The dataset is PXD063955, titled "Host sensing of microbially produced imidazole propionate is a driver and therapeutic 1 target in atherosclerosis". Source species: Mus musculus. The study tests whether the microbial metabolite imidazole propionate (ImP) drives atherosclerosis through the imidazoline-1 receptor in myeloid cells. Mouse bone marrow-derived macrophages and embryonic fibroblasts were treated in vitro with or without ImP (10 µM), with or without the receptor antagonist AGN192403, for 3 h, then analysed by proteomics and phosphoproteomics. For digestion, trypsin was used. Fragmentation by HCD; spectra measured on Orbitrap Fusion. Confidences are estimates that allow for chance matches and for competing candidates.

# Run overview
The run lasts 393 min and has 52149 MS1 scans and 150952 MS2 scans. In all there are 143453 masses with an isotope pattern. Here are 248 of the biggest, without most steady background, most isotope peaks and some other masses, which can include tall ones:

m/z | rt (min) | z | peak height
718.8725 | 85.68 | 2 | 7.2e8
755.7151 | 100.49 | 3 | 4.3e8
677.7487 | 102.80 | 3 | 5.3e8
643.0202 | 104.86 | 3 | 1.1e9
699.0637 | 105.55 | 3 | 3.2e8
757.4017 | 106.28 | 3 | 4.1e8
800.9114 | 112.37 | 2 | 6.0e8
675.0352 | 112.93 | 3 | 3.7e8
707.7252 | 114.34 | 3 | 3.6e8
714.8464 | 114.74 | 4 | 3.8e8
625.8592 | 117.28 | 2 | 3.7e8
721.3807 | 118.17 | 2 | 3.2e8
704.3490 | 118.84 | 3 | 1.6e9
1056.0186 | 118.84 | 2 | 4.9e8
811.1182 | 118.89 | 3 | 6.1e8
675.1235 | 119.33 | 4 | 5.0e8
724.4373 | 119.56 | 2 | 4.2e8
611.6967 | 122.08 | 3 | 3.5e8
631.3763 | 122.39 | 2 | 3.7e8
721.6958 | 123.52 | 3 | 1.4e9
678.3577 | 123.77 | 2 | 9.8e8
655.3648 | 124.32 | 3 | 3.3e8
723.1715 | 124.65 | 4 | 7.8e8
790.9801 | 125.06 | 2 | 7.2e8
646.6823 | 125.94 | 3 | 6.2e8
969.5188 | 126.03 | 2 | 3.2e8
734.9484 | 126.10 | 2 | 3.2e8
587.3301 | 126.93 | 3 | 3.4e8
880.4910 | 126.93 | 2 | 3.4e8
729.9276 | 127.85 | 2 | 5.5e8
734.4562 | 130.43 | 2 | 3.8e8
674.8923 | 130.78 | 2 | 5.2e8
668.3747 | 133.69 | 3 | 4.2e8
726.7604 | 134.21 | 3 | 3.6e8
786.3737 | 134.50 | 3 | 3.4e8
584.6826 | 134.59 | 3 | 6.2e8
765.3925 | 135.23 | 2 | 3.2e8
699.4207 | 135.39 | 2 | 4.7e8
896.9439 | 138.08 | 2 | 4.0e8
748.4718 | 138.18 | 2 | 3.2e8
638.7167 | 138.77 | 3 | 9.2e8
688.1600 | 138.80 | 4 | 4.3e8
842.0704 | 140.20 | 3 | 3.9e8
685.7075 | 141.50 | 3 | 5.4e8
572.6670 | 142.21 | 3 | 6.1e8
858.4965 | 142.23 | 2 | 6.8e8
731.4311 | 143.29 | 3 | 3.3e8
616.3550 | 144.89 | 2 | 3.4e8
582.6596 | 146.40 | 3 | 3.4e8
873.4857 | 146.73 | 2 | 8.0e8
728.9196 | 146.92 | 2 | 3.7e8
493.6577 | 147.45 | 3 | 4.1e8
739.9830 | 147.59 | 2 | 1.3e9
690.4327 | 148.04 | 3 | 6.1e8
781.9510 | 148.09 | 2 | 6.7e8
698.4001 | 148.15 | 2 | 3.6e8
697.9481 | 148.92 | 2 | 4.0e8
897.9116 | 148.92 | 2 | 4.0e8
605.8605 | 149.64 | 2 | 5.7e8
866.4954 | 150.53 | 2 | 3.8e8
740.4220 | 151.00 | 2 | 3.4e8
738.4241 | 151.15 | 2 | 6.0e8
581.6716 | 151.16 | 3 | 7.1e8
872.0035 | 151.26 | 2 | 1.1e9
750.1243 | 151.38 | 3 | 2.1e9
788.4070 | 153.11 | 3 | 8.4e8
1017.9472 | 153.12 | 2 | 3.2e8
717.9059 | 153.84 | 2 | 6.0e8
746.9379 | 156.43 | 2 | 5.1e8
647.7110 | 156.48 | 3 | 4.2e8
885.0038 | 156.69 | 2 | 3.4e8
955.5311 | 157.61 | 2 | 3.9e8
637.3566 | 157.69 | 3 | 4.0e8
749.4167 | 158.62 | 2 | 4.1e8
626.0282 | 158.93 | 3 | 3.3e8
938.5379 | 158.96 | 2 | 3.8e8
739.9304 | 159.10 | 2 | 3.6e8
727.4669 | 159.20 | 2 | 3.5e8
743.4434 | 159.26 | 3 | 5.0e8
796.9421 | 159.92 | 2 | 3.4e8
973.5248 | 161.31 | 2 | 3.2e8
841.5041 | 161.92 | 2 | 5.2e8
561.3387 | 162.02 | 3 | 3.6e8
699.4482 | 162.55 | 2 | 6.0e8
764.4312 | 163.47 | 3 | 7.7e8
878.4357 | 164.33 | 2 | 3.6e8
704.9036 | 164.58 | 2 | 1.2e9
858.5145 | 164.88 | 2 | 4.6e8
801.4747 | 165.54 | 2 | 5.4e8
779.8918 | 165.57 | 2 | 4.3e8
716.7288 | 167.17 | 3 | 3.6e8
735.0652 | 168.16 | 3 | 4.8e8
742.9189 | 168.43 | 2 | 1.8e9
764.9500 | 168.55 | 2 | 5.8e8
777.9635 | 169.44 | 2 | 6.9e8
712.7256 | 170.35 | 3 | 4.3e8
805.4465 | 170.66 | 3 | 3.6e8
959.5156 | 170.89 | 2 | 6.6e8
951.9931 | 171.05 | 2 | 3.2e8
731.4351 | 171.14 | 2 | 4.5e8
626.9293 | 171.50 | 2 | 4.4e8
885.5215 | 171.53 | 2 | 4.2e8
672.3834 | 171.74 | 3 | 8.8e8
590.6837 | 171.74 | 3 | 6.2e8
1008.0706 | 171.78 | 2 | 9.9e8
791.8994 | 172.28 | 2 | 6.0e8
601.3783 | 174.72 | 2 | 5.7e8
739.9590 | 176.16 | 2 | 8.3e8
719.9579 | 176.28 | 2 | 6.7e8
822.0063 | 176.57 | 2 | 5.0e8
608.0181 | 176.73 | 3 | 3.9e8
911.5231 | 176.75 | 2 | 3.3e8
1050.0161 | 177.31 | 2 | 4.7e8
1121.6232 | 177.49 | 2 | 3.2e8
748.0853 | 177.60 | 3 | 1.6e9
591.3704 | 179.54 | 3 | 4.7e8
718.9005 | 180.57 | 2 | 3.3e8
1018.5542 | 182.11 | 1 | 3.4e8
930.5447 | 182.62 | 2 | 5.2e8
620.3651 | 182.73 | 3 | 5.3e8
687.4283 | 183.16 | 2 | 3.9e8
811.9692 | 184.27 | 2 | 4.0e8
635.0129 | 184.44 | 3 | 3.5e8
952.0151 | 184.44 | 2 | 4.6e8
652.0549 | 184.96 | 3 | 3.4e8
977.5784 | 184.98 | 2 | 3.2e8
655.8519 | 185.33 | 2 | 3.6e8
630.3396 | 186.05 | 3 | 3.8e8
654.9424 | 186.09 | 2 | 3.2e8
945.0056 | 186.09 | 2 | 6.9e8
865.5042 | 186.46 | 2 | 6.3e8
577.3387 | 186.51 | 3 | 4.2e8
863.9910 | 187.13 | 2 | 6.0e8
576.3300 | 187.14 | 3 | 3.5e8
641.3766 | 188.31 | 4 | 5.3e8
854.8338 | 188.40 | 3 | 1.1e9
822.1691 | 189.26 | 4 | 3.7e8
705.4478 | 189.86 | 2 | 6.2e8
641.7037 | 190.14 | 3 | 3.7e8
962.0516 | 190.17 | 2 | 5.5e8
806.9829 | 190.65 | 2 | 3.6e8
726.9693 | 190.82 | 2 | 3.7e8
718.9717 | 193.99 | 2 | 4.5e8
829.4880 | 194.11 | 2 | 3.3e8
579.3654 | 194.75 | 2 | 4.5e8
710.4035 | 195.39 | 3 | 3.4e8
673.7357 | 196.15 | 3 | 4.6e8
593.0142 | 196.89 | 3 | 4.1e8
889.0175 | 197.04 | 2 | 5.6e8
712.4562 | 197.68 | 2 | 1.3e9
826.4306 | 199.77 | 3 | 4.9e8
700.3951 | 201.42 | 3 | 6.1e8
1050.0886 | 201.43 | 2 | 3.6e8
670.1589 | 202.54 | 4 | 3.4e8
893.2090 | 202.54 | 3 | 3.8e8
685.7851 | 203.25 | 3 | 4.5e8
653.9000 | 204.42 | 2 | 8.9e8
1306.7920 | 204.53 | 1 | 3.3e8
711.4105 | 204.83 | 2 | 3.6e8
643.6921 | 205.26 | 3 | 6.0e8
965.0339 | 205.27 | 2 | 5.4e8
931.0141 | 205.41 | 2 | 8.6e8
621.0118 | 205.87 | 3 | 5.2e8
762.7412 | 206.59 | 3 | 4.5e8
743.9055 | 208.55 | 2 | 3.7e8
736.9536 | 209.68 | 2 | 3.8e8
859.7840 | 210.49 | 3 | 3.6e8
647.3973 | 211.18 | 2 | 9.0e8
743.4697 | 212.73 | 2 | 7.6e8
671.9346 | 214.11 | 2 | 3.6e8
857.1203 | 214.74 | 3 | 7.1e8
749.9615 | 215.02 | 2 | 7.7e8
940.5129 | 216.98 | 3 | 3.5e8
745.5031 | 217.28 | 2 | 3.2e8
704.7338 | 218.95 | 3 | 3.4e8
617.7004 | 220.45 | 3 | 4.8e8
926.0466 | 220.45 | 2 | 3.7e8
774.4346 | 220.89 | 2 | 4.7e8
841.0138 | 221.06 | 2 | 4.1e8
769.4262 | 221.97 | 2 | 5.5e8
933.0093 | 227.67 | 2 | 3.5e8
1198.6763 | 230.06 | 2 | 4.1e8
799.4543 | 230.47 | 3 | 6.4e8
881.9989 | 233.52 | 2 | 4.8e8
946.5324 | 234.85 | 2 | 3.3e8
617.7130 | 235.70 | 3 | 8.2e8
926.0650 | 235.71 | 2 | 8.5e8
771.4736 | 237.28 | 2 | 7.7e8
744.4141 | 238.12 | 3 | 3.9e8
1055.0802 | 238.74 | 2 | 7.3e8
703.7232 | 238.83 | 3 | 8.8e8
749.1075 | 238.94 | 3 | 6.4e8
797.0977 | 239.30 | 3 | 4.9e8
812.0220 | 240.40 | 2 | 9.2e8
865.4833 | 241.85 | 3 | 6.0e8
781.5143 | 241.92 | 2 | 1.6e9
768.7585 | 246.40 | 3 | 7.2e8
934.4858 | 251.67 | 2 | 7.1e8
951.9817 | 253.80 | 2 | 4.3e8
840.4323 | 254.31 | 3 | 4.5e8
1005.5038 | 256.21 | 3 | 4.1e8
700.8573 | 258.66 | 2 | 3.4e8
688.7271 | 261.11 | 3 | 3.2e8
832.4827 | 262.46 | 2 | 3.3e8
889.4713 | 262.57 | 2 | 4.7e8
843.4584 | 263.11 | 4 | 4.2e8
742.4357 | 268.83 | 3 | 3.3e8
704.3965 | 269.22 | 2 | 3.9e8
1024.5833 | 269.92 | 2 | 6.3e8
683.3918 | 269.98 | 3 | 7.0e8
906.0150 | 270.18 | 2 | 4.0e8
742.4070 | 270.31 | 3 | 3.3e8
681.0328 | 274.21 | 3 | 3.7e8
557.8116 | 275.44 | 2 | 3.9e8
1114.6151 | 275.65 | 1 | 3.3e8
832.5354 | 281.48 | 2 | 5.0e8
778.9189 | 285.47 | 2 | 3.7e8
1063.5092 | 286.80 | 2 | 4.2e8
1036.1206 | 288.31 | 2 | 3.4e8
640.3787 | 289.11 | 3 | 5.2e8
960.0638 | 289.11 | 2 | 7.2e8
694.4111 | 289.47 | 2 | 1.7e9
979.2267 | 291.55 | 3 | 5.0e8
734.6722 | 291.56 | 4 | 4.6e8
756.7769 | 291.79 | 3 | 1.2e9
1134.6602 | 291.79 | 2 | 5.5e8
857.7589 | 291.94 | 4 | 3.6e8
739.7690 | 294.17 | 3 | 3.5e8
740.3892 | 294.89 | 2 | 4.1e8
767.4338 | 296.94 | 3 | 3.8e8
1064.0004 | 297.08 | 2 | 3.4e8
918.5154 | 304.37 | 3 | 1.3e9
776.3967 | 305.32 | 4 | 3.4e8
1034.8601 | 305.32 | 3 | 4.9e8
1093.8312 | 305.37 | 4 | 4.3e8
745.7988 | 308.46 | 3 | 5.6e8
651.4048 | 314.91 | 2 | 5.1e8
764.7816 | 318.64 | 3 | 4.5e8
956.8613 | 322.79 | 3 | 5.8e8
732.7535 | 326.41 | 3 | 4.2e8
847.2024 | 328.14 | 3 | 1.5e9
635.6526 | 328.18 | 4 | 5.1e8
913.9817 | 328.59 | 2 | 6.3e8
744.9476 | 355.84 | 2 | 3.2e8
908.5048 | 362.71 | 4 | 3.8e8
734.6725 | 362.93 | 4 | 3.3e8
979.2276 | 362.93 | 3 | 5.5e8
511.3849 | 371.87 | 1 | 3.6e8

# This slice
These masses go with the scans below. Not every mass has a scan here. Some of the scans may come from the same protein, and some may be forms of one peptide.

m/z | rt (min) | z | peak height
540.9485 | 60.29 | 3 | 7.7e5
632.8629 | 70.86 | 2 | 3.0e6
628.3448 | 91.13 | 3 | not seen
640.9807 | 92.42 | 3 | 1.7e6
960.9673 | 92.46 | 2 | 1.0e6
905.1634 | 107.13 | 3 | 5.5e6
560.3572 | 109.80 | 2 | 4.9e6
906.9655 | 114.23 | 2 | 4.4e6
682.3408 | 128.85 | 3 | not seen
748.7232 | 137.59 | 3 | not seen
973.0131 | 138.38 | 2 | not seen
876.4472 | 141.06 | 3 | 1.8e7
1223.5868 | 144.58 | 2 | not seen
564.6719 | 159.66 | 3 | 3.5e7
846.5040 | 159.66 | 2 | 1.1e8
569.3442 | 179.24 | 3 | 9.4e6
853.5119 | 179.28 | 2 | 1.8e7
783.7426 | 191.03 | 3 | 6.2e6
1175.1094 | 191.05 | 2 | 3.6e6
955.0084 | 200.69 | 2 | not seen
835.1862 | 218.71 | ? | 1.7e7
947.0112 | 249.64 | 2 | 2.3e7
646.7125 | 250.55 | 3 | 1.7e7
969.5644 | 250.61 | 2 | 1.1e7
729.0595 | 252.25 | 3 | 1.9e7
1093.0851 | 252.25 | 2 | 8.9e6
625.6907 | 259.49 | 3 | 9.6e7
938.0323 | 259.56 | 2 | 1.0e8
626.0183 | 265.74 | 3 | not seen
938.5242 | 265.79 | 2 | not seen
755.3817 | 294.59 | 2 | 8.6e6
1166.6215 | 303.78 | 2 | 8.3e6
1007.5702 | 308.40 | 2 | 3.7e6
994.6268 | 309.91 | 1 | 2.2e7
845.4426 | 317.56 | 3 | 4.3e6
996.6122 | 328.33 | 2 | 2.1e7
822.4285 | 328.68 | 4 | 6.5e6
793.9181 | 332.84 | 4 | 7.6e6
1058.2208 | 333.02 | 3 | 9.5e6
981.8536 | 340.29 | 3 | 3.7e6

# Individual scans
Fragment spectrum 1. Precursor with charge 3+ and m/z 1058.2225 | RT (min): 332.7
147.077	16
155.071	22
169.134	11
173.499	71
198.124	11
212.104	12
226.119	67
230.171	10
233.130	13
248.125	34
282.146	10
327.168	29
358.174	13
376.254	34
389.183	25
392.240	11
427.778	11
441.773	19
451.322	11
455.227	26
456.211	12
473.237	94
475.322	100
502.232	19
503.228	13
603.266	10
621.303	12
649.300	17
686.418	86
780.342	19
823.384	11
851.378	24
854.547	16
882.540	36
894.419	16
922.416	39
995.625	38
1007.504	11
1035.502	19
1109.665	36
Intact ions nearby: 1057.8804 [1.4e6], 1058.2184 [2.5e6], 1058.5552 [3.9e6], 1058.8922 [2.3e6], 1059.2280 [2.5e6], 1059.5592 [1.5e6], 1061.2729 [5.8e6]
Explained peaks:
147.077	y1
198.124	internal QP-CO
212.104	internal PN
226.119	internal QP
248.125	y2
282.146	internal PPS
327.168	internal PQT
358.174	y3-H2O
376.254	b1
389.183	internal PYQ
455.227	y4-H2O
456.211	y4-NH3
473.237	y4
475.322	b2
502.232	internal PPSGY
503.228	internal NPYQ
649.300	internal PPSGYF
686.418	b4
854.547	a6
882.540	b6
995.625	b7
1109.665	b8
Peptide call: [+304.2071]-AVPNPVINPYQPAPPSGYFMAAIPQTQ
Estimated confidence: very likely, 90%

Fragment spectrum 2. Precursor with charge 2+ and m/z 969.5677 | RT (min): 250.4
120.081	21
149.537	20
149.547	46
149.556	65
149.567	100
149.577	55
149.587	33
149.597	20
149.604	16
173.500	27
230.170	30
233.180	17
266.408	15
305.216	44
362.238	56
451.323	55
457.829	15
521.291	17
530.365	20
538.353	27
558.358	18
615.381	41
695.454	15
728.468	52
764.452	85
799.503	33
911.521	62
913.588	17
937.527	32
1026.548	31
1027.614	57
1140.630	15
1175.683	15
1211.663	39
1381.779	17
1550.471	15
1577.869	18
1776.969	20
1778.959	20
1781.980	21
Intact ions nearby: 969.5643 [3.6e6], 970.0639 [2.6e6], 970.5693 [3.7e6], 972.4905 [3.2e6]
Explained peaks:
120.081	immonium F
305.216	tag ion
362.238	b1
451.323	y1
530.365	a3
538.353	y2
558.358	b3
615.381	b4
728.468	b5
764.452	y4
799.503	b6
911.521	y5
1026.548	y6
1027.614	b8
Peptide call: [+304.2071]-GPVGLAIDFPESK[+304.2071]
Estimated confidence: near certain, 99%

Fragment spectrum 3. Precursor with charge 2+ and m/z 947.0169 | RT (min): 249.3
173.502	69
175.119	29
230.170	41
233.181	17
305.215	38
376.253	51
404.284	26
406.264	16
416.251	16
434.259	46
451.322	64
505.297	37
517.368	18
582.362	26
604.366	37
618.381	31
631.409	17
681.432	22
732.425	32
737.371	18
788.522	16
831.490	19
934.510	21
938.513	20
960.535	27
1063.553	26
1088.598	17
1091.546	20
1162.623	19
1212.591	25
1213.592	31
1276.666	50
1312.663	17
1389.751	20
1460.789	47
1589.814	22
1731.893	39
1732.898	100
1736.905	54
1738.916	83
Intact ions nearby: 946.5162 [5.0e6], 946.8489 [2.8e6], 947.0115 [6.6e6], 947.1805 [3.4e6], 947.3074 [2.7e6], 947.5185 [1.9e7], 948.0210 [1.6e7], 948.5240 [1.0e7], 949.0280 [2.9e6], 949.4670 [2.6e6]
Explained peaks:
305.215	tag ion
376.253	b1
451.322	y1
582.362	y2
604.366	b3
681.432	y3
1212.591	b8
1213.592	b8 13C
Peptide call: [+304.2071]-ALDTMNFDVMK[+304.2071]
Estimated confidence: very likely, 90%
Probably mixed in: [+304.2071]-EAINVEQAFQTIAR, 2+, precursor 947.52. Ions: y1 175.119, b2 505.297, b3 618.381, b4 732.425, b5 831.490, y8 934.510, b6 960.535, y9 1063.553, b7 1088.598, y10 1162.623, y11 1276.666, y12 1389.751, y13 1460.789

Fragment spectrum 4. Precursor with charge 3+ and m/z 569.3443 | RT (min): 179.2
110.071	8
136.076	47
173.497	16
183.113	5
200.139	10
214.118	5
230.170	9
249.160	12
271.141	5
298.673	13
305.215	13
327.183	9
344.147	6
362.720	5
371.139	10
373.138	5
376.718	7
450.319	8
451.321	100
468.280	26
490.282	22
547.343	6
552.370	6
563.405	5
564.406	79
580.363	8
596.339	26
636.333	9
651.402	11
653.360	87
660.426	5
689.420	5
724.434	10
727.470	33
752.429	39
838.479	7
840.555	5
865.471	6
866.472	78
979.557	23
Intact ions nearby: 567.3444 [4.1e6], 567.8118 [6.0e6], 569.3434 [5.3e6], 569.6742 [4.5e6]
Explained peaks:
136.076	immonium Y
214.118	internal VN
271.141	internal GVN
305.215	tag ion
451.321	y1
468.280	b1
564.406	y2
596.339	b2
636.333	b3-NH3
653.360	b3
724.434	a4
727.470	y3
752.429	b4
838.479	a5
840.555	y4
866.472	b5
979.557	b6
Peptide call: [+304.2071]-YQGVNLYIK[+304.2071]
Estimated confidence: near certain, 99%

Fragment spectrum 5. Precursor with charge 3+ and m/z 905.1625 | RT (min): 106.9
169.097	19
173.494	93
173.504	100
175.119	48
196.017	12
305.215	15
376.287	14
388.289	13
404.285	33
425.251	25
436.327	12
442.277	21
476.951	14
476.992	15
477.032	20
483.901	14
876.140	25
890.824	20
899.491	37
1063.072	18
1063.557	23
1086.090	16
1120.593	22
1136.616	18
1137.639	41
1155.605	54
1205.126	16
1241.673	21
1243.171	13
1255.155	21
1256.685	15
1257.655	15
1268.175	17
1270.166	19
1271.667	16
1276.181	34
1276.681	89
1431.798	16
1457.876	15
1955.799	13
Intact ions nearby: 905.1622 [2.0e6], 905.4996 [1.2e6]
Explained peaks:
175.119	y1
305.215	tag ion
376.287	a1
404.285	b1
425.251	y4-NH3
442.277	y4
899.491	precursor-NH3^3
1063.072	y22^2
1086.090	b20^2
1120.593	y13-NH3
1136.616	b21^2
1137.639	y13
1155.605	y24^2
1270.166	b24^2
Peptide call: [+304.2071]-VANTSTQTMGPR[+28.0313]PAAAAAAATPAVR
Estimated confidence: long shot, 30%
Close rivals: another sequence or form [likely, 70%]

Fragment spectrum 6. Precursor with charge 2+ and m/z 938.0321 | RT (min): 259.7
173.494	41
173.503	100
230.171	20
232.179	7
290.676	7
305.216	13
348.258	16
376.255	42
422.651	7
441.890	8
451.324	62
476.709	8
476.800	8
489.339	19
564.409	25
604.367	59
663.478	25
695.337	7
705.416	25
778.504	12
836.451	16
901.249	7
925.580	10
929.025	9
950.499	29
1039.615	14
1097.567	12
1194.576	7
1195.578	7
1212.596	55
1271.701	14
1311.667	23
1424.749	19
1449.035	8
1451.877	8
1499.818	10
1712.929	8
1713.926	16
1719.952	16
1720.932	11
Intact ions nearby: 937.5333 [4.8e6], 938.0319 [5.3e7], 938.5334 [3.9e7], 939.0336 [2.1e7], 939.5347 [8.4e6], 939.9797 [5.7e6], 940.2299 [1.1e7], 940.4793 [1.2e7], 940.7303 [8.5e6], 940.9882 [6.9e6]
Explained peaks:
305.216	tag ion
348.258	a1
376.255	b1
451.324	y1
489.339	b2
564.409	y2
604.367	b3
663.478	y3
705.416	b4
778.504	y4
836.451	b5
925.580	y5
929.025	precursor-H2O^2
950.499	b6
1039.615	y6
1097.567	b7
1194.576	b8-H2O
1195.578	b8-NH3
1212.596	b8
1271.701	y8
1311.667	b9
1424.749	b10
1499.818	y10
Peptide call: [+304.2071]-ALDTMNFDVIK[+304.2071]
Estimated confidence: near certain, 99%

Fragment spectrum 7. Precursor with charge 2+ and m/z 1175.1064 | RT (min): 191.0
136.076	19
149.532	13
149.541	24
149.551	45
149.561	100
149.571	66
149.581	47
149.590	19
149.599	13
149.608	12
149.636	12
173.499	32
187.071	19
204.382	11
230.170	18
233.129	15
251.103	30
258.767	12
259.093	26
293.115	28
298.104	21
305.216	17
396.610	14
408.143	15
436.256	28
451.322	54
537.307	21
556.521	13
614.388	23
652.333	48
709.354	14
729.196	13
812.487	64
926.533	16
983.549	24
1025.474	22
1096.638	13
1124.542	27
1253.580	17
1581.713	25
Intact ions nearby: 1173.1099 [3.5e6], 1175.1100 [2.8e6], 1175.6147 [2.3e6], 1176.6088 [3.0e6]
Explained peaks:
136.076	immonium Y
305.216	tag ion
436.256	b1
451.322	y1
537.307	b2
614.388	y2
652.333	b3
709.354	b4
812.487	y4
926.533	y5
983.549	y6
1025.474	b7
1096.638	y7
1124.542	b8
1253.580	b9
Peptide call: [+304.2071]-MTN[+0.9840]GAMNVEIGNPTYK[+304.2071]
Estimated confidence: near certain, 99%

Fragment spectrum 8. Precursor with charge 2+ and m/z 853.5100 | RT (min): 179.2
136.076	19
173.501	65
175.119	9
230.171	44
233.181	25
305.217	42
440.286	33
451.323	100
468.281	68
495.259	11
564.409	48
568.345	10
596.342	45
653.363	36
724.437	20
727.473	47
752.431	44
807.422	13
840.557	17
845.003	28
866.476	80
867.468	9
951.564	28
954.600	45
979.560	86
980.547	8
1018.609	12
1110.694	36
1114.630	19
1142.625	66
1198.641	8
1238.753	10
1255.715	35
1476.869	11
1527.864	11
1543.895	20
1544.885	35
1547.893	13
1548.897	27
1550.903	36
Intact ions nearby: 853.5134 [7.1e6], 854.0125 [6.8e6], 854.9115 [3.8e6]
Same neutral mass as scan 4, at another charge and at about the same time. The peaks in common include that scan's b3, b4, b5, b6, y1, y2, y3 and y4.
Explained peaks:
136.076	immonium Y
305.217	tag ion
440.286	a1
451.323	y1
468.281	b1
564.409	y2
568.345	a2
596.342	b2
653.363	b3
724.437	a4
727.473	y3
752.431	b4
840.557	y4
845.003	precursor-NH3^2
866.476	b5
951.564	a6
954.600	y5
979.560	b6
1110.694	y7
1114.630	a7
1142.625	b7
1238.753	y8
1255.715	b8
Peptide call: [+304.2071]-YQGVNLYIK[+304.2071]
Estimated confidence: near certain, 99%

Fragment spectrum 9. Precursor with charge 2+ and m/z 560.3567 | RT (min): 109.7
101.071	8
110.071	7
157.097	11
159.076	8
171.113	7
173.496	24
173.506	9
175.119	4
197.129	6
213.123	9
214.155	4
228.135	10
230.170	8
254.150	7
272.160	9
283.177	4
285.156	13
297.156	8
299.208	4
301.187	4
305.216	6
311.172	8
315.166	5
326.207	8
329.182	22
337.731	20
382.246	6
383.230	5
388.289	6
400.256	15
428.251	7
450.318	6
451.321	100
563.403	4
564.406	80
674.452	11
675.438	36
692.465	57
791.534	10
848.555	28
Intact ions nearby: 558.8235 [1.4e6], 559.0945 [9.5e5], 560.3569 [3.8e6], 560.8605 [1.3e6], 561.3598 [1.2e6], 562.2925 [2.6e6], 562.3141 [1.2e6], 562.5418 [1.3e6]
Explained peaks:
101.071	immonium Q
157.097	internal GV
159.076	b2
171.113	internal GI
228.135	internal VQ
254.150	b3-H2O
272.160	b3
285.156	internal GVQ
301.187	a4
305.216	tag ion
311.172	b4-H2O
329.182	b4
400.256	a5
428.251	b5
451.321	y1
564.406	y2
674.452	y3-H2O
675.438	y3-NH3
692.465	y3
791.534	y4
848.555	y5
Peptide call: TGIGVQLK[+304.2071]
Estimated confidence: near certain, 99%

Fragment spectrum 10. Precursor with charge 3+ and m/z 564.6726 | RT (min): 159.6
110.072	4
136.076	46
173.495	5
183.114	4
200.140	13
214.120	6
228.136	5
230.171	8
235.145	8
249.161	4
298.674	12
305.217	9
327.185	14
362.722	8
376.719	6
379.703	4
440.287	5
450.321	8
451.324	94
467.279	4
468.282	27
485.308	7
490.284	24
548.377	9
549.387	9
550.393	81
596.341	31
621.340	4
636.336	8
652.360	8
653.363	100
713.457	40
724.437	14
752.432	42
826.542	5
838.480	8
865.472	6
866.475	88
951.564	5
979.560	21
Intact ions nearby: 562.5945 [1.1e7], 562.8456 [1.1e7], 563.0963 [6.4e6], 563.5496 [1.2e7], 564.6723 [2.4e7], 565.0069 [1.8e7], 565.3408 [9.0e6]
Explained peaks:
136.076	immonium Y
200.140	internal NL-CO
214.120	internal VN
228.136	internal NL
305.217	tag ion
440.287	a1
451.324	y1
468.282	b1
550.393	y2
596.341	b2
636.336	b3-NH3
653.363	b3
713.457	y3
724.437	a4
752.432	b4
826.542	y4
838.480	a5
866.475	b5
951.564	a6
979.560	b6
Peptide call: [+304.2071]-YQGVNLYVK[+304.2071]
Estimated confidence: near certain, 99%

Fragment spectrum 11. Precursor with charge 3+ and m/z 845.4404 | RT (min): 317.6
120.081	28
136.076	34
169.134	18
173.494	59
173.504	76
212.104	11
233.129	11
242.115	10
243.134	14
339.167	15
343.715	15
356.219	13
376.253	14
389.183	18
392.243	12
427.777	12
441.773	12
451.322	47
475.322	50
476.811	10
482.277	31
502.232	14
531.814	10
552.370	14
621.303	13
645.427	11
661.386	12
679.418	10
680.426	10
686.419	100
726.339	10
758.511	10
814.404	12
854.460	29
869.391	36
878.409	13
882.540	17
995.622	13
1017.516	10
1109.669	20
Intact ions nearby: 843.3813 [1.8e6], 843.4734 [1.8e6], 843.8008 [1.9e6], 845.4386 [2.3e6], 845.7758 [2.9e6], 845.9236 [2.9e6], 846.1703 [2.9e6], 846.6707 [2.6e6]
Compared with scan 1, this peptide measures about 638.35 Da lighter. Shared peaks include that scan's b1, b2, b4, b6, b7 and b8.
Explained peaks:
120.081	immonium F
136.076	immonium Y
242.115	internal PSG
339.167	internal PPSG
376.253	b1
389.183	internal PYQ
475.322	b2
502.232	internal PPSGY
686.419	b4
869.391	y8
882.540	b6
995.622	b7
1109.669	b8
Peptide call: [+304.2071]-AVPNPVINPYQPAPPSGYFMA
Estimated confidence: very likely, 90%

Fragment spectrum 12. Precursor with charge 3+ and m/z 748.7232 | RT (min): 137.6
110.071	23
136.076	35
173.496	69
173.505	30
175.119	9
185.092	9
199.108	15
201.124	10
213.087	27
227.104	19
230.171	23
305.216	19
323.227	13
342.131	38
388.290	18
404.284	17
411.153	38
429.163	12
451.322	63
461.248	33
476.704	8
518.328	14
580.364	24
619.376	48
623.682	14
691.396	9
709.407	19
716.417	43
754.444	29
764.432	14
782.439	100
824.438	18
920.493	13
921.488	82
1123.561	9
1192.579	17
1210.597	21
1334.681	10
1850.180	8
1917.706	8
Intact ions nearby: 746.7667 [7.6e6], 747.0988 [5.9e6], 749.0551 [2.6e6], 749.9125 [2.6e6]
Explained peaks:
136.076	immonium Y
185.092	internal PD-CO
199.108	internal PE-CO
201.124	internal SL
213.087	internal PD
227.104	internal PE
305.216	tag ion
342.131	internal PED
404.284	b1
429.163	internal PEDS
451.322	y1
461.248	y5^2
518.328	b2
580.364	y2
619.376	b3
691.396	y3-H2O
709.407	y3
754.444	a4
764.432	b4-H2O
782.439	b4
824.438	y4
921.488	y5
1123.561	b7
1192.579	b8-H2O
1210.597	b8
Peptide call: [+304.2071]-VNTYPEDSLPDEEK[+304.2071]
Estimated confidence: near certain, 99%

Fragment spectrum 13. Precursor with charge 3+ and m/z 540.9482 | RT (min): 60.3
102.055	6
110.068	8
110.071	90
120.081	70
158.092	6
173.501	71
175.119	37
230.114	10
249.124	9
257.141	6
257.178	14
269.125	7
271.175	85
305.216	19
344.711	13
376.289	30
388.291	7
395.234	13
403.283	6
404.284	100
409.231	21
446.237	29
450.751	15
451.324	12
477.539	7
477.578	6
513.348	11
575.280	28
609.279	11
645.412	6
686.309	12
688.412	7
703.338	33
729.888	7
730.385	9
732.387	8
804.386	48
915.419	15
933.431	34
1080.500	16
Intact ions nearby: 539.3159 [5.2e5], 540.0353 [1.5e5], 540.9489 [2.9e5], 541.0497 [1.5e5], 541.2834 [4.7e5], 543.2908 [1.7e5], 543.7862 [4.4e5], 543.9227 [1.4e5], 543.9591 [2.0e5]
Explained peaks:
102.055	immonium E
110.071	immonium H
120.081	immonium F
158.092	y1-NH3
175.119	y1
230.114	internal TQ
271.175	b2^2
305.216	tag ion
344.711	b3^2
376.289	a1
404.284	b1
409.231	b4^2
446.237	y4
450.751	b5-H2O^2
513.348	a2
575.280	y5
609.279	y10^2
686.309	y6-NH3
688.412	b3
703.338	y6
804.386	y7
915.419	y8-H2O
933.431	y8
1080.500	y9
Peptide call: [+304.2071]-VHFETQEAAER
Estimated confidence: near certain, 99%

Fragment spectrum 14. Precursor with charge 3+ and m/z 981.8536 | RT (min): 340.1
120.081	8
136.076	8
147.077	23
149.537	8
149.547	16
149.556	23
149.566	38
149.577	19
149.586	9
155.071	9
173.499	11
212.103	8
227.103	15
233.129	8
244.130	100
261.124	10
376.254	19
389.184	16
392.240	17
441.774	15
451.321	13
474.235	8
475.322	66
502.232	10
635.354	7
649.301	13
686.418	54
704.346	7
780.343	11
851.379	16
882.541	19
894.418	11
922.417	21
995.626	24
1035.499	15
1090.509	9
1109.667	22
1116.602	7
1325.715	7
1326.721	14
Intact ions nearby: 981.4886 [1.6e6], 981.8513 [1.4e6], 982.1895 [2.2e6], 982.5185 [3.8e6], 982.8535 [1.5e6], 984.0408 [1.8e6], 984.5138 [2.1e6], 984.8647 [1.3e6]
Compared with scan 1, the neutral mass is about 229.11 Da lighter. Shared peaks include scan 1's b1, b2, b4, b6, b7, b8 and y1. Shifted by that mass: that scan's y4 to 244.130 (y2 here).
Explained peaks:
120.081	immonium F
136.076	immonium Y
147.077	y1
212.103	internal PN
227.103	y2-NH3
233.129	internal PY-CO
244.130	y2
261.124	internal PY
376.254	b1
389.184	internal PYQ
475.322	b2
502.232	internal PPSGY
635.354	internal PNPVIN
649.301	internal PPSGYF
686.418	b4
882.541	b6
995.626	b7
1109.667	b8
Peptide call: [+304.2071]-AVPNPVINPYQPAPPSGYFMAAIPQ
Estimated confidence: very likely, 90%

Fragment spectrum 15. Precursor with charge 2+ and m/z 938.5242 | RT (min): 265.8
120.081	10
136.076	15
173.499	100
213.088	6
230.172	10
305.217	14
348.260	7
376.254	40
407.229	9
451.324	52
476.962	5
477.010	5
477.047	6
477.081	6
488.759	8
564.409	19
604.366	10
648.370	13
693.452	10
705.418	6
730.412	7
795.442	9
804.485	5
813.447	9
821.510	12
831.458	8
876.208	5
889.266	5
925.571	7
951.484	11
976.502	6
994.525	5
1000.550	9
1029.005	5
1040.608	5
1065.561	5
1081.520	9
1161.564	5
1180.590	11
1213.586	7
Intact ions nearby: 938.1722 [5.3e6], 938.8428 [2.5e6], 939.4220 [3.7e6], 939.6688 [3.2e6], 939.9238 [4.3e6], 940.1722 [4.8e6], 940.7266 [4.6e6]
Relative to scan 6, the neutral mass is about 0.98 Da heavier. Recurring here: scan 6's b1, b3, b4, y1, y2 and y5. Moved by the same mass: that scan's b6 to 951.484, b8 to 1213.586, y6 to 1040.608.
Explained peaks:
120.081	immonium F
305.217	tag ion
348.260	a1
376.254	b1
451.324	y1
564.409	y2
604.366	b3
705.418	b4
925.571	y5
951.484	b6
1040.608	y6
1081.520	b7-NH3
1213.586	b8
Peptide call: [+304.2071]-ALDTMN[+0.9840]FDVIK[+304.2071]
Estimated confidence: near certain, 99%

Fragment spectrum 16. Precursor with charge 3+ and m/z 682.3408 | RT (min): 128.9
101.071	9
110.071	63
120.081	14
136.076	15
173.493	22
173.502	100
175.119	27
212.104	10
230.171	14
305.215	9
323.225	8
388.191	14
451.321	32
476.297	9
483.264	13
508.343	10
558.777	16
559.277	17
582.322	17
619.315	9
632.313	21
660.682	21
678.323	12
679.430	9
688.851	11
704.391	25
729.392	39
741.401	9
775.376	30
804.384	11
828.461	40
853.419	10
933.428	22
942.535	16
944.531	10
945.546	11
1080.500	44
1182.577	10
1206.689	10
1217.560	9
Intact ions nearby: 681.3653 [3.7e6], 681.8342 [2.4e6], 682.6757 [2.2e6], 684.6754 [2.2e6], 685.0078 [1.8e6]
Relative to scan 13, the neutral mass is about 424.18 Da heavier. Recurring here: that scan's y1, y7, y8 and y9. Moved by the same mass, divided by the ion's charge: that scan's b1 to 828.461 (b5 here), b2^2 to 483.264 (b6^2 here).
Explained peaks:
101.071	immonium Q
110.071	immonium H
120.081	immonium F
136.076	immonium Y
175.119	y1
305.215	tag ion
483.264	b6^2
582.322	b3
729.392	b4
804.384	y7
828.461	b5
933.428	y8
1080.500	y9
1217.560	y10
Peptide call: [+304.2071]-GYGFVHFETQEAAER
Estimated confidence: near certain, 99%

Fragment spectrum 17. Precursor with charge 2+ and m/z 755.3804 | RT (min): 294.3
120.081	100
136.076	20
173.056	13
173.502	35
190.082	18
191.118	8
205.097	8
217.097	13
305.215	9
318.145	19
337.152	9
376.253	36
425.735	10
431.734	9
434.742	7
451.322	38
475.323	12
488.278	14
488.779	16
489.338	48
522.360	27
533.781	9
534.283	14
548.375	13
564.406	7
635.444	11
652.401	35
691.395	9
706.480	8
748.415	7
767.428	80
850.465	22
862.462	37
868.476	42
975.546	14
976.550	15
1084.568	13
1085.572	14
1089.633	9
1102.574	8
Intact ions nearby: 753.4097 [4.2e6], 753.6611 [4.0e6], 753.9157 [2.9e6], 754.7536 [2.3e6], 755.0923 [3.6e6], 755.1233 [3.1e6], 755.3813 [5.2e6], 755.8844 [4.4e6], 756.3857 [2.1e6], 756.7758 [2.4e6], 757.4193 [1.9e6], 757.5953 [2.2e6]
Explained peaks:
120.081	immonium F
136.076	immonium Y
173.056	y2-NH3
190.082	y2
205.097	internal FG
305.215	tag ion
337.152	y3
376.253	b1
489.338	b2
652.401	b3
767.428	b4
850.465	b5-H2O
868.476	b5
1084.568	b7-H2O
1085.572	b7-H2O 13C
1102.574	b7
Peptide call: [+304.2071]-ALYDTFSAFGN
Estimated confidence: near certain, 99%

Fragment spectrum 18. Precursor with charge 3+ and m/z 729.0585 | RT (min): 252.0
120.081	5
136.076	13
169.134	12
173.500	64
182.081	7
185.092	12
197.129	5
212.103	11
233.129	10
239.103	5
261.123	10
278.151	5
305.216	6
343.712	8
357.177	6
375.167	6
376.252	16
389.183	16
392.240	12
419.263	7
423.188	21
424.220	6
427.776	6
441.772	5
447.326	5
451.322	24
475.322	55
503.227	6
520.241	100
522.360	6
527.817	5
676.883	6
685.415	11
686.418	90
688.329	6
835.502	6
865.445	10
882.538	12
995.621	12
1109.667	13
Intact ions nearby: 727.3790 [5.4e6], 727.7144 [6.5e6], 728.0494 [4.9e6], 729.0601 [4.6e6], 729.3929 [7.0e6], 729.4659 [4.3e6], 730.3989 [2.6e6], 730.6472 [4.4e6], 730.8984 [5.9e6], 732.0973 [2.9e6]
Compared with scan 11, this peptide measures about 349.15 Da lighter. Recurring here: that scan's b1, b2, b4, b6, b7 and b8. Moved by the same mass: scan 11's y8 to 520.241 (y5 here).
Explained peaks:
136.076	immonium Y
169.134	internal VP-CO
182.081	y1
185.092	internal PS
197.129	internal VP
212.103	internal PN
233.129	internal PY-CO
239.103	y2
261.123	internal PY
305.216	tag ion
375.167	internal NPY
376.252	b1
389.183	internal PYQ
423.188	y4
447.326	a2
475.322	b2
503.227	internal NPYQ
520.241	y5
686.418	b4
688.329	y7
882.538	b6
995.621	b7
1109.667	b8
Peptide call: [+304.2071]-AVPNPVINPYQPAPPSGY
Estimated confidence: near certain, 99%

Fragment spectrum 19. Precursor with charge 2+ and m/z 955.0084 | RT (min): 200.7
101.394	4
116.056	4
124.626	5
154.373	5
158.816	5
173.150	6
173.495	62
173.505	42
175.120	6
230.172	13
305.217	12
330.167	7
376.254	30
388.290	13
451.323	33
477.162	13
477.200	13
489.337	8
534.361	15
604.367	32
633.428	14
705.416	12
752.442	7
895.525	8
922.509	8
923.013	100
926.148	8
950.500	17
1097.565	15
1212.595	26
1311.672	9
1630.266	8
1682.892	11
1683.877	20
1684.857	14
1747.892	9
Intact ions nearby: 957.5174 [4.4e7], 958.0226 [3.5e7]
Compared with scan 3, the neutral mass is about 15.98 Da heavier. The peaks in common include that scan's b1, b3, b8 and y1.
Explained peaks:
305.217	tag ion
330.167	internal LDT
376.254	b1
451.323	y1
489.337	b2
534.361	y2-CH4SO
604.367	b3
633.428	y3-CH4SO
705.416	b4
895.525	y5-CH4SO
922.509	a6
923.013	precursor-CH4SO^2
950.500	b6
1097.565	b7
1212.595	b8
1311.672	b9
Peptide call: [+304.2071]-ALDTMNFDVM[+15.9949]K[+304.2071]
Estimated confidence: near certain, 99%

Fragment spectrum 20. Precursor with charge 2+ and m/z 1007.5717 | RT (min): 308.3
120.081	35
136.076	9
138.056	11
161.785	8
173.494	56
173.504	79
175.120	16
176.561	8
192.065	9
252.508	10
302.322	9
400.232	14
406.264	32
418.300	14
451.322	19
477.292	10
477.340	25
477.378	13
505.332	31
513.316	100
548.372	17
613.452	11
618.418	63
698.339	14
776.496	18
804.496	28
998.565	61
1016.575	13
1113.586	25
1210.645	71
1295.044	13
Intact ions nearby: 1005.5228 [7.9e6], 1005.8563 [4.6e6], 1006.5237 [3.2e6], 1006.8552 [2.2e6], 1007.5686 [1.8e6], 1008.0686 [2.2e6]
Explained peaks:
175.120	y1
400.232	y4
406.264	b1
477.340	a2
505.332	b2
513.316	y5
618.418	b3
776.496	a4
804.496	b4
998.565	y10
1016.575	b6
1113.586	y11
1210.645	y12
Peptide call: [+304.2071]-TVLWPN[+0.9840]GLSLDIPAGR
Estimated confidence: near certain, 99%

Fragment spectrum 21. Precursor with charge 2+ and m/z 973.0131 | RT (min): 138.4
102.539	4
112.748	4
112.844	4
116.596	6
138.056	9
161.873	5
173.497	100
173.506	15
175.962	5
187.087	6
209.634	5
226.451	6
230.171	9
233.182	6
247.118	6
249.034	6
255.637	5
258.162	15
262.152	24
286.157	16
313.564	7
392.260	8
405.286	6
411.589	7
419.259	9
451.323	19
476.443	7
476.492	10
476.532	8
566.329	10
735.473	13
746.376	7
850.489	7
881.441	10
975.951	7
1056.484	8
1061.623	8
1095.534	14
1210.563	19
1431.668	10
Explained peaks:
419.259	b1
451.323	y1
566.329	b2
735.473	y4
881.441	b5
1095.534	b7
1210.563	b8
Peptide call: [+304.2071]-NFGEEVDDGNLK[+304.2071]
Estimated confidence: near certain, 99%

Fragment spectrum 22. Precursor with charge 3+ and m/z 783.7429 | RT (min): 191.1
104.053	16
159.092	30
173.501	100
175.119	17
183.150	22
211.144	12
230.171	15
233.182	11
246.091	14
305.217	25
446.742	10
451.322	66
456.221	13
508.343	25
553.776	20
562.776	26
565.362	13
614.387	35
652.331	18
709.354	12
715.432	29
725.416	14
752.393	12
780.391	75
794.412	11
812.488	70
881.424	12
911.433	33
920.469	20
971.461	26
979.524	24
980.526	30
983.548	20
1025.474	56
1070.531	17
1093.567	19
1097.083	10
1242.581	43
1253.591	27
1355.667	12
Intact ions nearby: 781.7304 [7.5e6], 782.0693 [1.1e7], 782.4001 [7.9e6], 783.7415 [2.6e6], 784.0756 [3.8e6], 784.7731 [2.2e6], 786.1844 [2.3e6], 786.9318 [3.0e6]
Same neutral mass as scan 7, at another charge and at about the same time. Recurring here: scan 7's b3, b4, b7, b9, y1, y2, y4 and y6.
Explained peaks:
104.053	immonium M
246.091	internal MN
305.217	tag ion
451.322	y1
614.387	y2
652.331	b3
709.354	b4
715.432	y3
752.393	a5
780.391	b5
812.488	y4
911.433	b6
983.548	y6
1025.474	b7
1253.591	b9
Peptide call: [+304.2071]-MTN[+0.9840]GAMNVEIGNPTYK[+304.2071]
Estimated confidence: very likely, 95%

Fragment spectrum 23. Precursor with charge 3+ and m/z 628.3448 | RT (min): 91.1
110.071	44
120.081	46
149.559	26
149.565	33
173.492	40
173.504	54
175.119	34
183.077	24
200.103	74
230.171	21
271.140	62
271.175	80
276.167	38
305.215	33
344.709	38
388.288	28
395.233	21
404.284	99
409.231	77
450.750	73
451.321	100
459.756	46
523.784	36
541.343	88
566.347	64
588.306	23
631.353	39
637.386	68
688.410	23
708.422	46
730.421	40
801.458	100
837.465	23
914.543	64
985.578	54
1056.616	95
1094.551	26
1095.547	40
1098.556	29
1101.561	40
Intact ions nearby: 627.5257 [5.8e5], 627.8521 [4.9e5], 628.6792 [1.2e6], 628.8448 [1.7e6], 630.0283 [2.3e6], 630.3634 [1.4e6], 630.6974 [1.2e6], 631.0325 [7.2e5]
Explained peaks:
110.071	immonium H
120.081	immonium F
271.175	b2^2
305.215	tag ion
344.709	b3^2
404.284	b1
409.231	b4^2
450.750	b5-H2O^2
451.321	y1
459.756	b5^2
523.784	b6^2
541.343	b2
566.347	y2
588.306	b7^2
637.386	y3
688.410	b3
708.422	y4
837.465	y5
Peptide call: [+304.2071]-VHFETQEAADK[+304.2071]
Estimated confidence: near certain, 99%

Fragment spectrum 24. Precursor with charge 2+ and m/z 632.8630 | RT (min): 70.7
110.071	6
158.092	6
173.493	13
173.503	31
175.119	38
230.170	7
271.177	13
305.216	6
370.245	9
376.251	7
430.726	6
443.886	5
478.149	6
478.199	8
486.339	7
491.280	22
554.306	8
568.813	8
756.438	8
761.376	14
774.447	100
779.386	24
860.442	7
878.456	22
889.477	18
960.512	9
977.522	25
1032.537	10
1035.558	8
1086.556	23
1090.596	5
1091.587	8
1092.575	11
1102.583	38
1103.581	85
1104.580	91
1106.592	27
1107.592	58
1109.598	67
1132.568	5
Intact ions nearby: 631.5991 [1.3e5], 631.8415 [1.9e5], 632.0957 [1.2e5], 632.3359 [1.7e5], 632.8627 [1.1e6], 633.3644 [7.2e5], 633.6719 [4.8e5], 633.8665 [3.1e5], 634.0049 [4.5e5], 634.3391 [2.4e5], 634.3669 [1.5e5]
Explained peaks:
158.092	y1-NH3
175.119	y1
271.177	y2-NH3
305.216	tag ion
370.245	y3-NH3
376.251	b1
486.339	y4
491.280	b2
756.438	y8-H2O
761.376	b6-H2O
774.447	y8
779.386	b6
860.442	b7-H2O
878.456	b7
889.477	y9
977.522	b8
1090.596	b9
Peptide call: [+304.2071]-ADGSGSVVLR
Estimated confidence: near certain, 99%

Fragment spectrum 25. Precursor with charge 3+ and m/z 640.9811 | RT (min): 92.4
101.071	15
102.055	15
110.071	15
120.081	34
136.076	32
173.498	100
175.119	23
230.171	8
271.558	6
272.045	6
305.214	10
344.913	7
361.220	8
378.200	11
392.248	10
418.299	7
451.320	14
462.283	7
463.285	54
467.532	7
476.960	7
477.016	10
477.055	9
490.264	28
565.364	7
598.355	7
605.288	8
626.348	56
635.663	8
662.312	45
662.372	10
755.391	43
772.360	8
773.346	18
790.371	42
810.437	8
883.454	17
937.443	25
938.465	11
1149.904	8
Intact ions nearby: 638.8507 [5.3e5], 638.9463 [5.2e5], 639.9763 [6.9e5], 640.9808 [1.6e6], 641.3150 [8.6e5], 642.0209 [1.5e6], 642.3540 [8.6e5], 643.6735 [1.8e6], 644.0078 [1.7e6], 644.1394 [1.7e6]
Explained peaks:
101.071	immonium Q
102.055	immonium E
120.081	immonium F
136.076	immonium Y
175.119	y1
305.214	tag ion
361.220	y3
392.248	b1
463.285	b2
490.264	y4
598.355	a3
605.288	y5
626.348	b3
662.312	y6
755.391	b4
772.360	y7-H2O
773.346	y7-NH3
790.371	y7
883.454	b5
937.443	y8
Peptide call: [+304.2071]-SAYEQTFQGDESVR
Estimated confidence: near certain, 99%

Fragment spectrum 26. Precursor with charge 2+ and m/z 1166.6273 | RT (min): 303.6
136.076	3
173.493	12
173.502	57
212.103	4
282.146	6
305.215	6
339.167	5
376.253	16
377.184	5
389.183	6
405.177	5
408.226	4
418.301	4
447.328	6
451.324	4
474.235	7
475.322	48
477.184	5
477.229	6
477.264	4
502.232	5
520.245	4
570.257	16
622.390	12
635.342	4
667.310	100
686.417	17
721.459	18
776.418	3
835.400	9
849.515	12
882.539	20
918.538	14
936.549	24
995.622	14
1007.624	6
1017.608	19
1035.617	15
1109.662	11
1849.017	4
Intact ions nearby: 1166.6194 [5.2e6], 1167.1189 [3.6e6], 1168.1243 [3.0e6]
Compared with scan 18, the neutral mass is about 147.09 Da heavier. Shared peaks include that scan's b1, b2, b4, b6, b7 and b8. Shifted by that mass: that scan's y7 to 835.400 (y8 here).
Explained peaks:
136.076	immonium Y
212.103	internal PN
282.146	internal PPS
305.215	tag ion
339.167	internal PPSG
376.253	b1
389.183	internal PYQ
405.177	internal PSGY
408.226	internal VPNP
447.328	a2
475.322	b2
502.232	internal PPSGY
570.257	y5
667.310	y6
686.417	b4
835.400	y8
882.539	b6
995.622	b7
1109.662	b8
Peptide call: [+304.2071]-AVPNPVINPYQPAPPSGYF
Estimated confidence: very likely, 90%

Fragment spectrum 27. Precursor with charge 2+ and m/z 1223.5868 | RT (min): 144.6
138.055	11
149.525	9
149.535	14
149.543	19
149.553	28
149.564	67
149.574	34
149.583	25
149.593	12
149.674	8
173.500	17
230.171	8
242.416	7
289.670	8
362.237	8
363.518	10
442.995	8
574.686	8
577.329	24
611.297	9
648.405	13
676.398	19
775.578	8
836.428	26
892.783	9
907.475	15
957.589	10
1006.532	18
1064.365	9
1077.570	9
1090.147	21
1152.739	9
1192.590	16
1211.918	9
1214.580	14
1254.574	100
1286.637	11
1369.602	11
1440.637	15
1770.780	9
Explained peaks:
362.237	b1
577.329	b3
611.297	y4
648.405	a4
676.398	b4
836.428	b5
1006.532	b7
1077.570	b8
1192.590	b9
1214.580	precursor-H2O^2
1254.574	y10
1369.602	y11
1440.637	y12
1770.780	y15
Peptide call: [+304.2071]-GTNVC[+57.0215]AVAN[+0.9840]GGC[+57.0215]QQLC[+57.0215]LYR
Estimated confidence: near certain, 99%

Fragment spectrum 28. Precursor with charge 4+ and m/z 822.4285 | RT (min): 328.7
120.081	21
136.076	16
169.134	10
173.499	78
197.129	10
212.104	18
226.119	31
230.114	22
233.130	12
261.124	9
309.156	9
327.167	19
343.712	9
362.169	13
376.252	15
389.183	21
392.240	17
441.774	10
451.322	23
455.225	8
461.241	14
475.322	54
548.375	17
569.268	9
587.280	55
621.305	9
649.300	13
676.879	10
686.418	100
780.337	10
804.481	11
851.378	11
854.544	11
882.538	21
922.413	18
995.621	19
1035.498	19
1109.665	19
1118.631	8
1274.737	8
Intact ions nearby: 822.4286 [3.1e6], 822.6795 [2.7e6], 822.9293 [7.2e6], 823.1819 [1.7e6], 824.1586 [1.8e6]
Compared with scan 1, this peptide measures about 114.04 Da heavier. Recurring here: that scan's b1, b2, b4, b6, b7 and b8. Shifted by that mass: scan 1's y1 to 261.124 (y2 here), y2 to 362.169 (y3 here), y4 to 587.280 (y5 here).
Explained peaks:
120.081	immonium F
136.076	immonium Y
169.134	internal VP-CO
197.129	internal VP
212.104	internal PN
226.119	internal QP
230.114	internal QT
261.124	y2
309.156	internal PNP
327.167	internal PQT
362.169	y3
376.252	b1
389.183	internal PYQ
455.225	internal PQTQ
475.322	b2
569.268	y5-H2O
587.280	y5
649.300	internal PPSGYF
686.418	b4
854.544	a6
882.538	b6
995.621	b7
1109.665	b8
Peptide call: [+304.2071]-AVPNPVINPYQPAPPSGYFMAAIPQTQN
Estimated confidence: very likely, 90%

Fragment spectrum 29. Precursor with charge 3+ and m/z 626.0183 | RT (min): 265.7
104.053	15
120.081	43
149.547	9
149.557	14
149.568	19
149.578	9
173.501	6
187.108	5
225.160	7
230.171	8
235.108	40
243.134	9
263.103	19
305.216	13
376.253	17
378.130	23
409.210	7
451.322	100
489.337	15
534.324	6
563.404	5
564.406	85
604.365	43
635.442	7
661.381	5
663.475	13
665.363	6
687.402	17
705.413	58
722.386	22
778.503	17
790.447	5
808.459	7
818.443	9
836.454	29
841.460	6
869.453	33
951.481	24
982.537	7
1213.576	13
The same neutral mass as scan 15, in a different charge state and at about the same time. Shared peaks include that scan's b1, b3, b4, b6, b8, y1 and y2.
Explained peaks:
104.053	immonium M
120.081	immonium F
235.108	internal N[+0.9840]F-CO
263.103	internal N[+0.9840]F
305.216	tag ion
376.253	b1
378.130	internal N[+0.9840]FD
451.322	y1
489.337	b2
564.406	y2
604.365	b3
663.475	y3
687.402	b4-H2O
705.413	b4
778.503	y4
808.459	a5
818.443	b5-H2O
836.454	b5
951.481	b6
1213.576	b8
Peptide call: [+304.2071]-ALDTMN[+0.9840]FDVIK[+304.2071]
Estimated confidence: near certain, 99%

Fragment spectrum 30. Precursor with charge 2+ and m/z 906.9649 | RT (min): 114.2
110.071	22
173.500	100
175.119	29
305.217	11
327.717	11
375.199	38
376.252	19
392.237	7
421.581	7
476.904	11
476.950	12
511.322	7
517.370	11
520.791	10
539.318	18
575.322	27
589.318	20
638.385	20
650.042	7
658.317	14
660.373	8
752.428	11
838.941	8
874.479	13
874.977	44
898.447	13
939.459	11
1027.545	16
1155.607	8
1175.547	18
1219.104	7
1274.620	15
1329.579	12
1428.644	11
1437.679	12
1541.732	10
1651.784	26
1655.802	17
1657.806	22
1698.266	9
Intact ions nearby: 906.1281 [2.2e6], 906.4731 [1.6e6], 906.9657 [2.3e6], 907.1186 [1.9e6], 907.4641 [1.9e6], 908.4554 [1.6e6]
Explained peaks:
175.119	y1
305.217	tag ion
375.199	y3
376.252	b1
511.322	a2
539.318	b2
638.385	b3
658.317	y6
752.428	b4
898.447	precursor-NH3^2
1155.607	b7
1175.547	y10
1274.620	y11
1437.679	y12
Peptide call: [+304.2071]-AYVNFQQPADAER
Estimated confidence: near certain, 99%

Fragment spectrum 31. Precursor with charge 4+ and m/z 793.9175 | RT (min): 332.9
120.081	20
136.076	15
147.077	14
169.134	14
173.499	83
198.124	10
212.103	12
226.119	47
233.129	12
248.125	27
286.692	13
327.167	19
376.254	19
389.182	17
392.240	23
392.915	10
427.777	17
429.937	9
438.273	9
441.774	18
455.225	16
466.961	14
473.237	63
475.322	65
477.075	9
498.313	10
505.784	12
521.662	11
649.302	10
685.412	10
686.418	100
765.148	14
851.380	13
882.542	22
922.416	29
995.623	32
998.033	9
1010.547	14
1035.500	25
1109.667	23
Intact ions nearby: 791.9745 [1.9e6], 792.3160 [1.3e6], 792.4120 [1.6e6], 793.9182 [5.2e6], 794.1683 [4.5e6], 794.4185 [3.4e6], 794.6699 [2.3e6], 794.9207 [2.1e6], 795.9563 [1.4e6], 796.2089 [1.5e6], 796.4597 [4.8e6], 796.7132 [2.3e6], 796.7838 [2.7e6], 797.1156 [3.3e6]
Same neutral mass as scan 1, in a different charge state and at about the same time. Shared peaks include that scan's b2, b4, b6, b7, b8, y1, y2 and y4.
Explained peaks:
120.081	immonium F
136.076	immonium Y
147.077	y1
198.124	internal QP-CO
212.103	internal PN
226.119	internal QP
248.125	y2
327.167	internal PQT
376.254	b1
389.182	internal PYQ
455.225	y4-H2O
473.237	y4
475.322	b2
649.302	internal PPSGYF
686.418	b4
882.542	b6
995.623	b7
1109.667	b8
Peptide call: [+304.2071]-AVPNPVINPYQPAPPSGYFMAAIPQTQ
Estimated confidence: very likely, 90%

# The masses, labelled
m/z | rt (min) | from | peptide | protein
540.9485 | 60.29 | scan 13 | [+304.2071]-VHFETQEAAER | Pabpc1
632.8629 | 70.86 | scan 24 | [+304.2071]-ADGSGSVVLR | Lrp1
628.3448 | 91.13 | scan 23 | [+304.2071]-VHFETQEAADK[+304.2071] | a variant or close relative of Pabpc1
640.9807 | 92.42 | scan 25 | [+304.2071]-SAYEQTFQGDESVR | Lrp1
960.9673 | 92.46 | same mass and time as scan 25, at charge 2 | [+304.2071]-SAYEQTFQGDESVR | Lrp1
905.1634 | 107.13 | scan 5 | [+304.2071]-VANTSTQTMGPR[+28.0313]PAAAAAAATPAVR (only a guess) | Pabpc1, if the peptide is right
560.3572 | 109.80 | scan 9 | TGIGVQLK[+304.2071] | Lrp1
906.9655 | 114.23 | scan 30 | [+304.2071]-AYVNFQQPADAER | Pabpc1
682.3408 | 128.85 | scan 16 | [+304.2071]-GYGFVHFETQEAAER | Pabpc1
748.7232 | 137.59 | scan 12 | [+304.2071]-VNTYPEDSLPDEEK[+304.2071] | Map4k5
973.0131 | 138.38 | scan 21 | [+304.2071]-NFGEEVDDGNLK[+304.2071] | a variant or close relative of Pabpc1
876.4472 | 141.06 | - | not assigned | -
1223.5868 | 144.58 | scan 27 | [+304.2071]-GTNVC[+57.0215]AVAN[+0.9840]GGC[+57.0215]QQLC[+57.0215]LYR | Lrp1
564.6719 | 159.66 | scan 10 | [+304.2071]-YQGVNLYVK[+304.2071] | Pabpc1 (or a close relative)
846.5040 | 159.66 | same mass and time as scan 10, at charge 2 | [+304.2071]-YQGVNLYVK[+304.2071] | Pabpc1 (or a close relative)
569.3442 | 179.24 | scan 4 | [+304.2071]-YQGVNLYIK[+304.2071] | a variant or close relative of Pabpc1
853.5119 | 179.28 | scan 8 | [+304.2071]-YQGVNLYIK[+304.2071] | a variant or close relative of Pabpc1
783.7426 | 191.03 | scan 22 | [+304.2071]-MTN[+0.9840]GAMNVEIGNPTYK[+304.2071] | Lrp1
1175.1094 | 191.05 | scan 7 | [+304.2071]-MTN[+0.9840]GAMNVEIGNPTYK[+304.2071] | Lrp1
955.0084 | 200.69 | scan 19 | [+304.2071]-ALDTMNFDVM[+15.9949]K[+304.2071] | a variant or close relative of Pabpc1
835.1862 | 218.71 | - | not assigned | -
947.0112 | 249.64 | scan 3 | [+304.2071]-ALDTMNFDVMK[+304.2071] | a variant or close relative of Pabpc1
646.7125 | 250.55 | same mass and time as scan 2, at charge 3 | [+304.2071]-GPVGLAIDFPESK[+304.2071] | Lrp1
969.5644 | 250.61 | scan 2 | [+304.2071]-GPVGLAIDFPESK[+304.2071] | Lrp1
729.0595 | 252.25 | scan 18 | [+304.2071]-AVPNPVINPYQPAPPSGY | Pabpc1
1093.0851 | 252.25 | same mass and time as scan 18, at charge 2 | [+304.2071]-AVPNPVINPYQPAPPSGY | Pabpc1
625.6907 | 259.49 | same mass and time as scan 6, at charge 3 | [+304.2071]-ALDTMNFDVIK[+304.2071] | Pabpc1
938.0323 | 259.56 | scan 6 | [+304.2071]-ALDTMNFDVIK[+304.2071] | Pabpc1
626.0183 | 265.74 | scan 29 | [+304.2071]-ALDTMN[+0.9840]FDVIK[+304.2071] | Pabpc1
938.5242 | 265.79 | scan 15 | [+304.2071]-ALDTMN[+0.9840]FDVIK[+304.2071] | Pabpc1
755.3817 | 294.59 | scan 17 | [+304.2071]-ALYDTFSAFGN | Pabpc1
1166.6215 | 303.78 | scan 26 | [+304.2071]-AVPNPVINPYQPAPPSGYF | Pabpc1
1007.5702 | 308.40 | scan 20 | [+304.2071]-TVLWPN[+0.9840]GLSLDIPAGR | Lrp1
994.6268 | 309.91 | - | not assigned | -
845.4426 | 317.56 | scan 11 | [+304.2071]-AVPNPVINPYQPAPPSGYFMA | Pabpc1
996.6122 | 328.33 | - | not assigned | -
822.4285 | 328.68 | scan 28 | [+304.2071]-AVPNPVINPYQPAPPSGYFMAAIPQTQN | Pabpc1
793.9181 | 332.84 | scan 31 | [+304.2071]-AVPNPVINPYQPAPPSGYFMAAIPQTQ | Pabpc1
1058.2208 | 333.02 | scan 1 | [+304.2071]-AVPNPVINPYQPAPPSGYFMAAIPQTQ | Pabpc1
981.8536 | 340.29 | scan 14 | [+304.2071]-AVPNPVINPYQPAPPSGYFMAAIPQ | Pabpc1

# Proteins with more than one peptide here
- Scans 1, 3, 4, 6, 8, 10, 11, 13, 14, 15, 16, 17, 18, 19, 21, 23, 26, 28, 29, 30 and 31: 16 peptides of Polyadenylate-binding protein 1 (Pabpc1, P29341) or of its close relatives. Scan 5 may belong here too.
- Scans 2, 7, 9, 20, 22, 24, 25 and 27: 7 peptides of Prolow-density lipoprotein receptor-related protein 1 (Lrp1, Q91ZX7). These scans cover residues 698-713, 1744-1756, 1816-1825, 2137-2144, 2156-2174, 3889-3902 and 4460-4475 of its 4545 residues.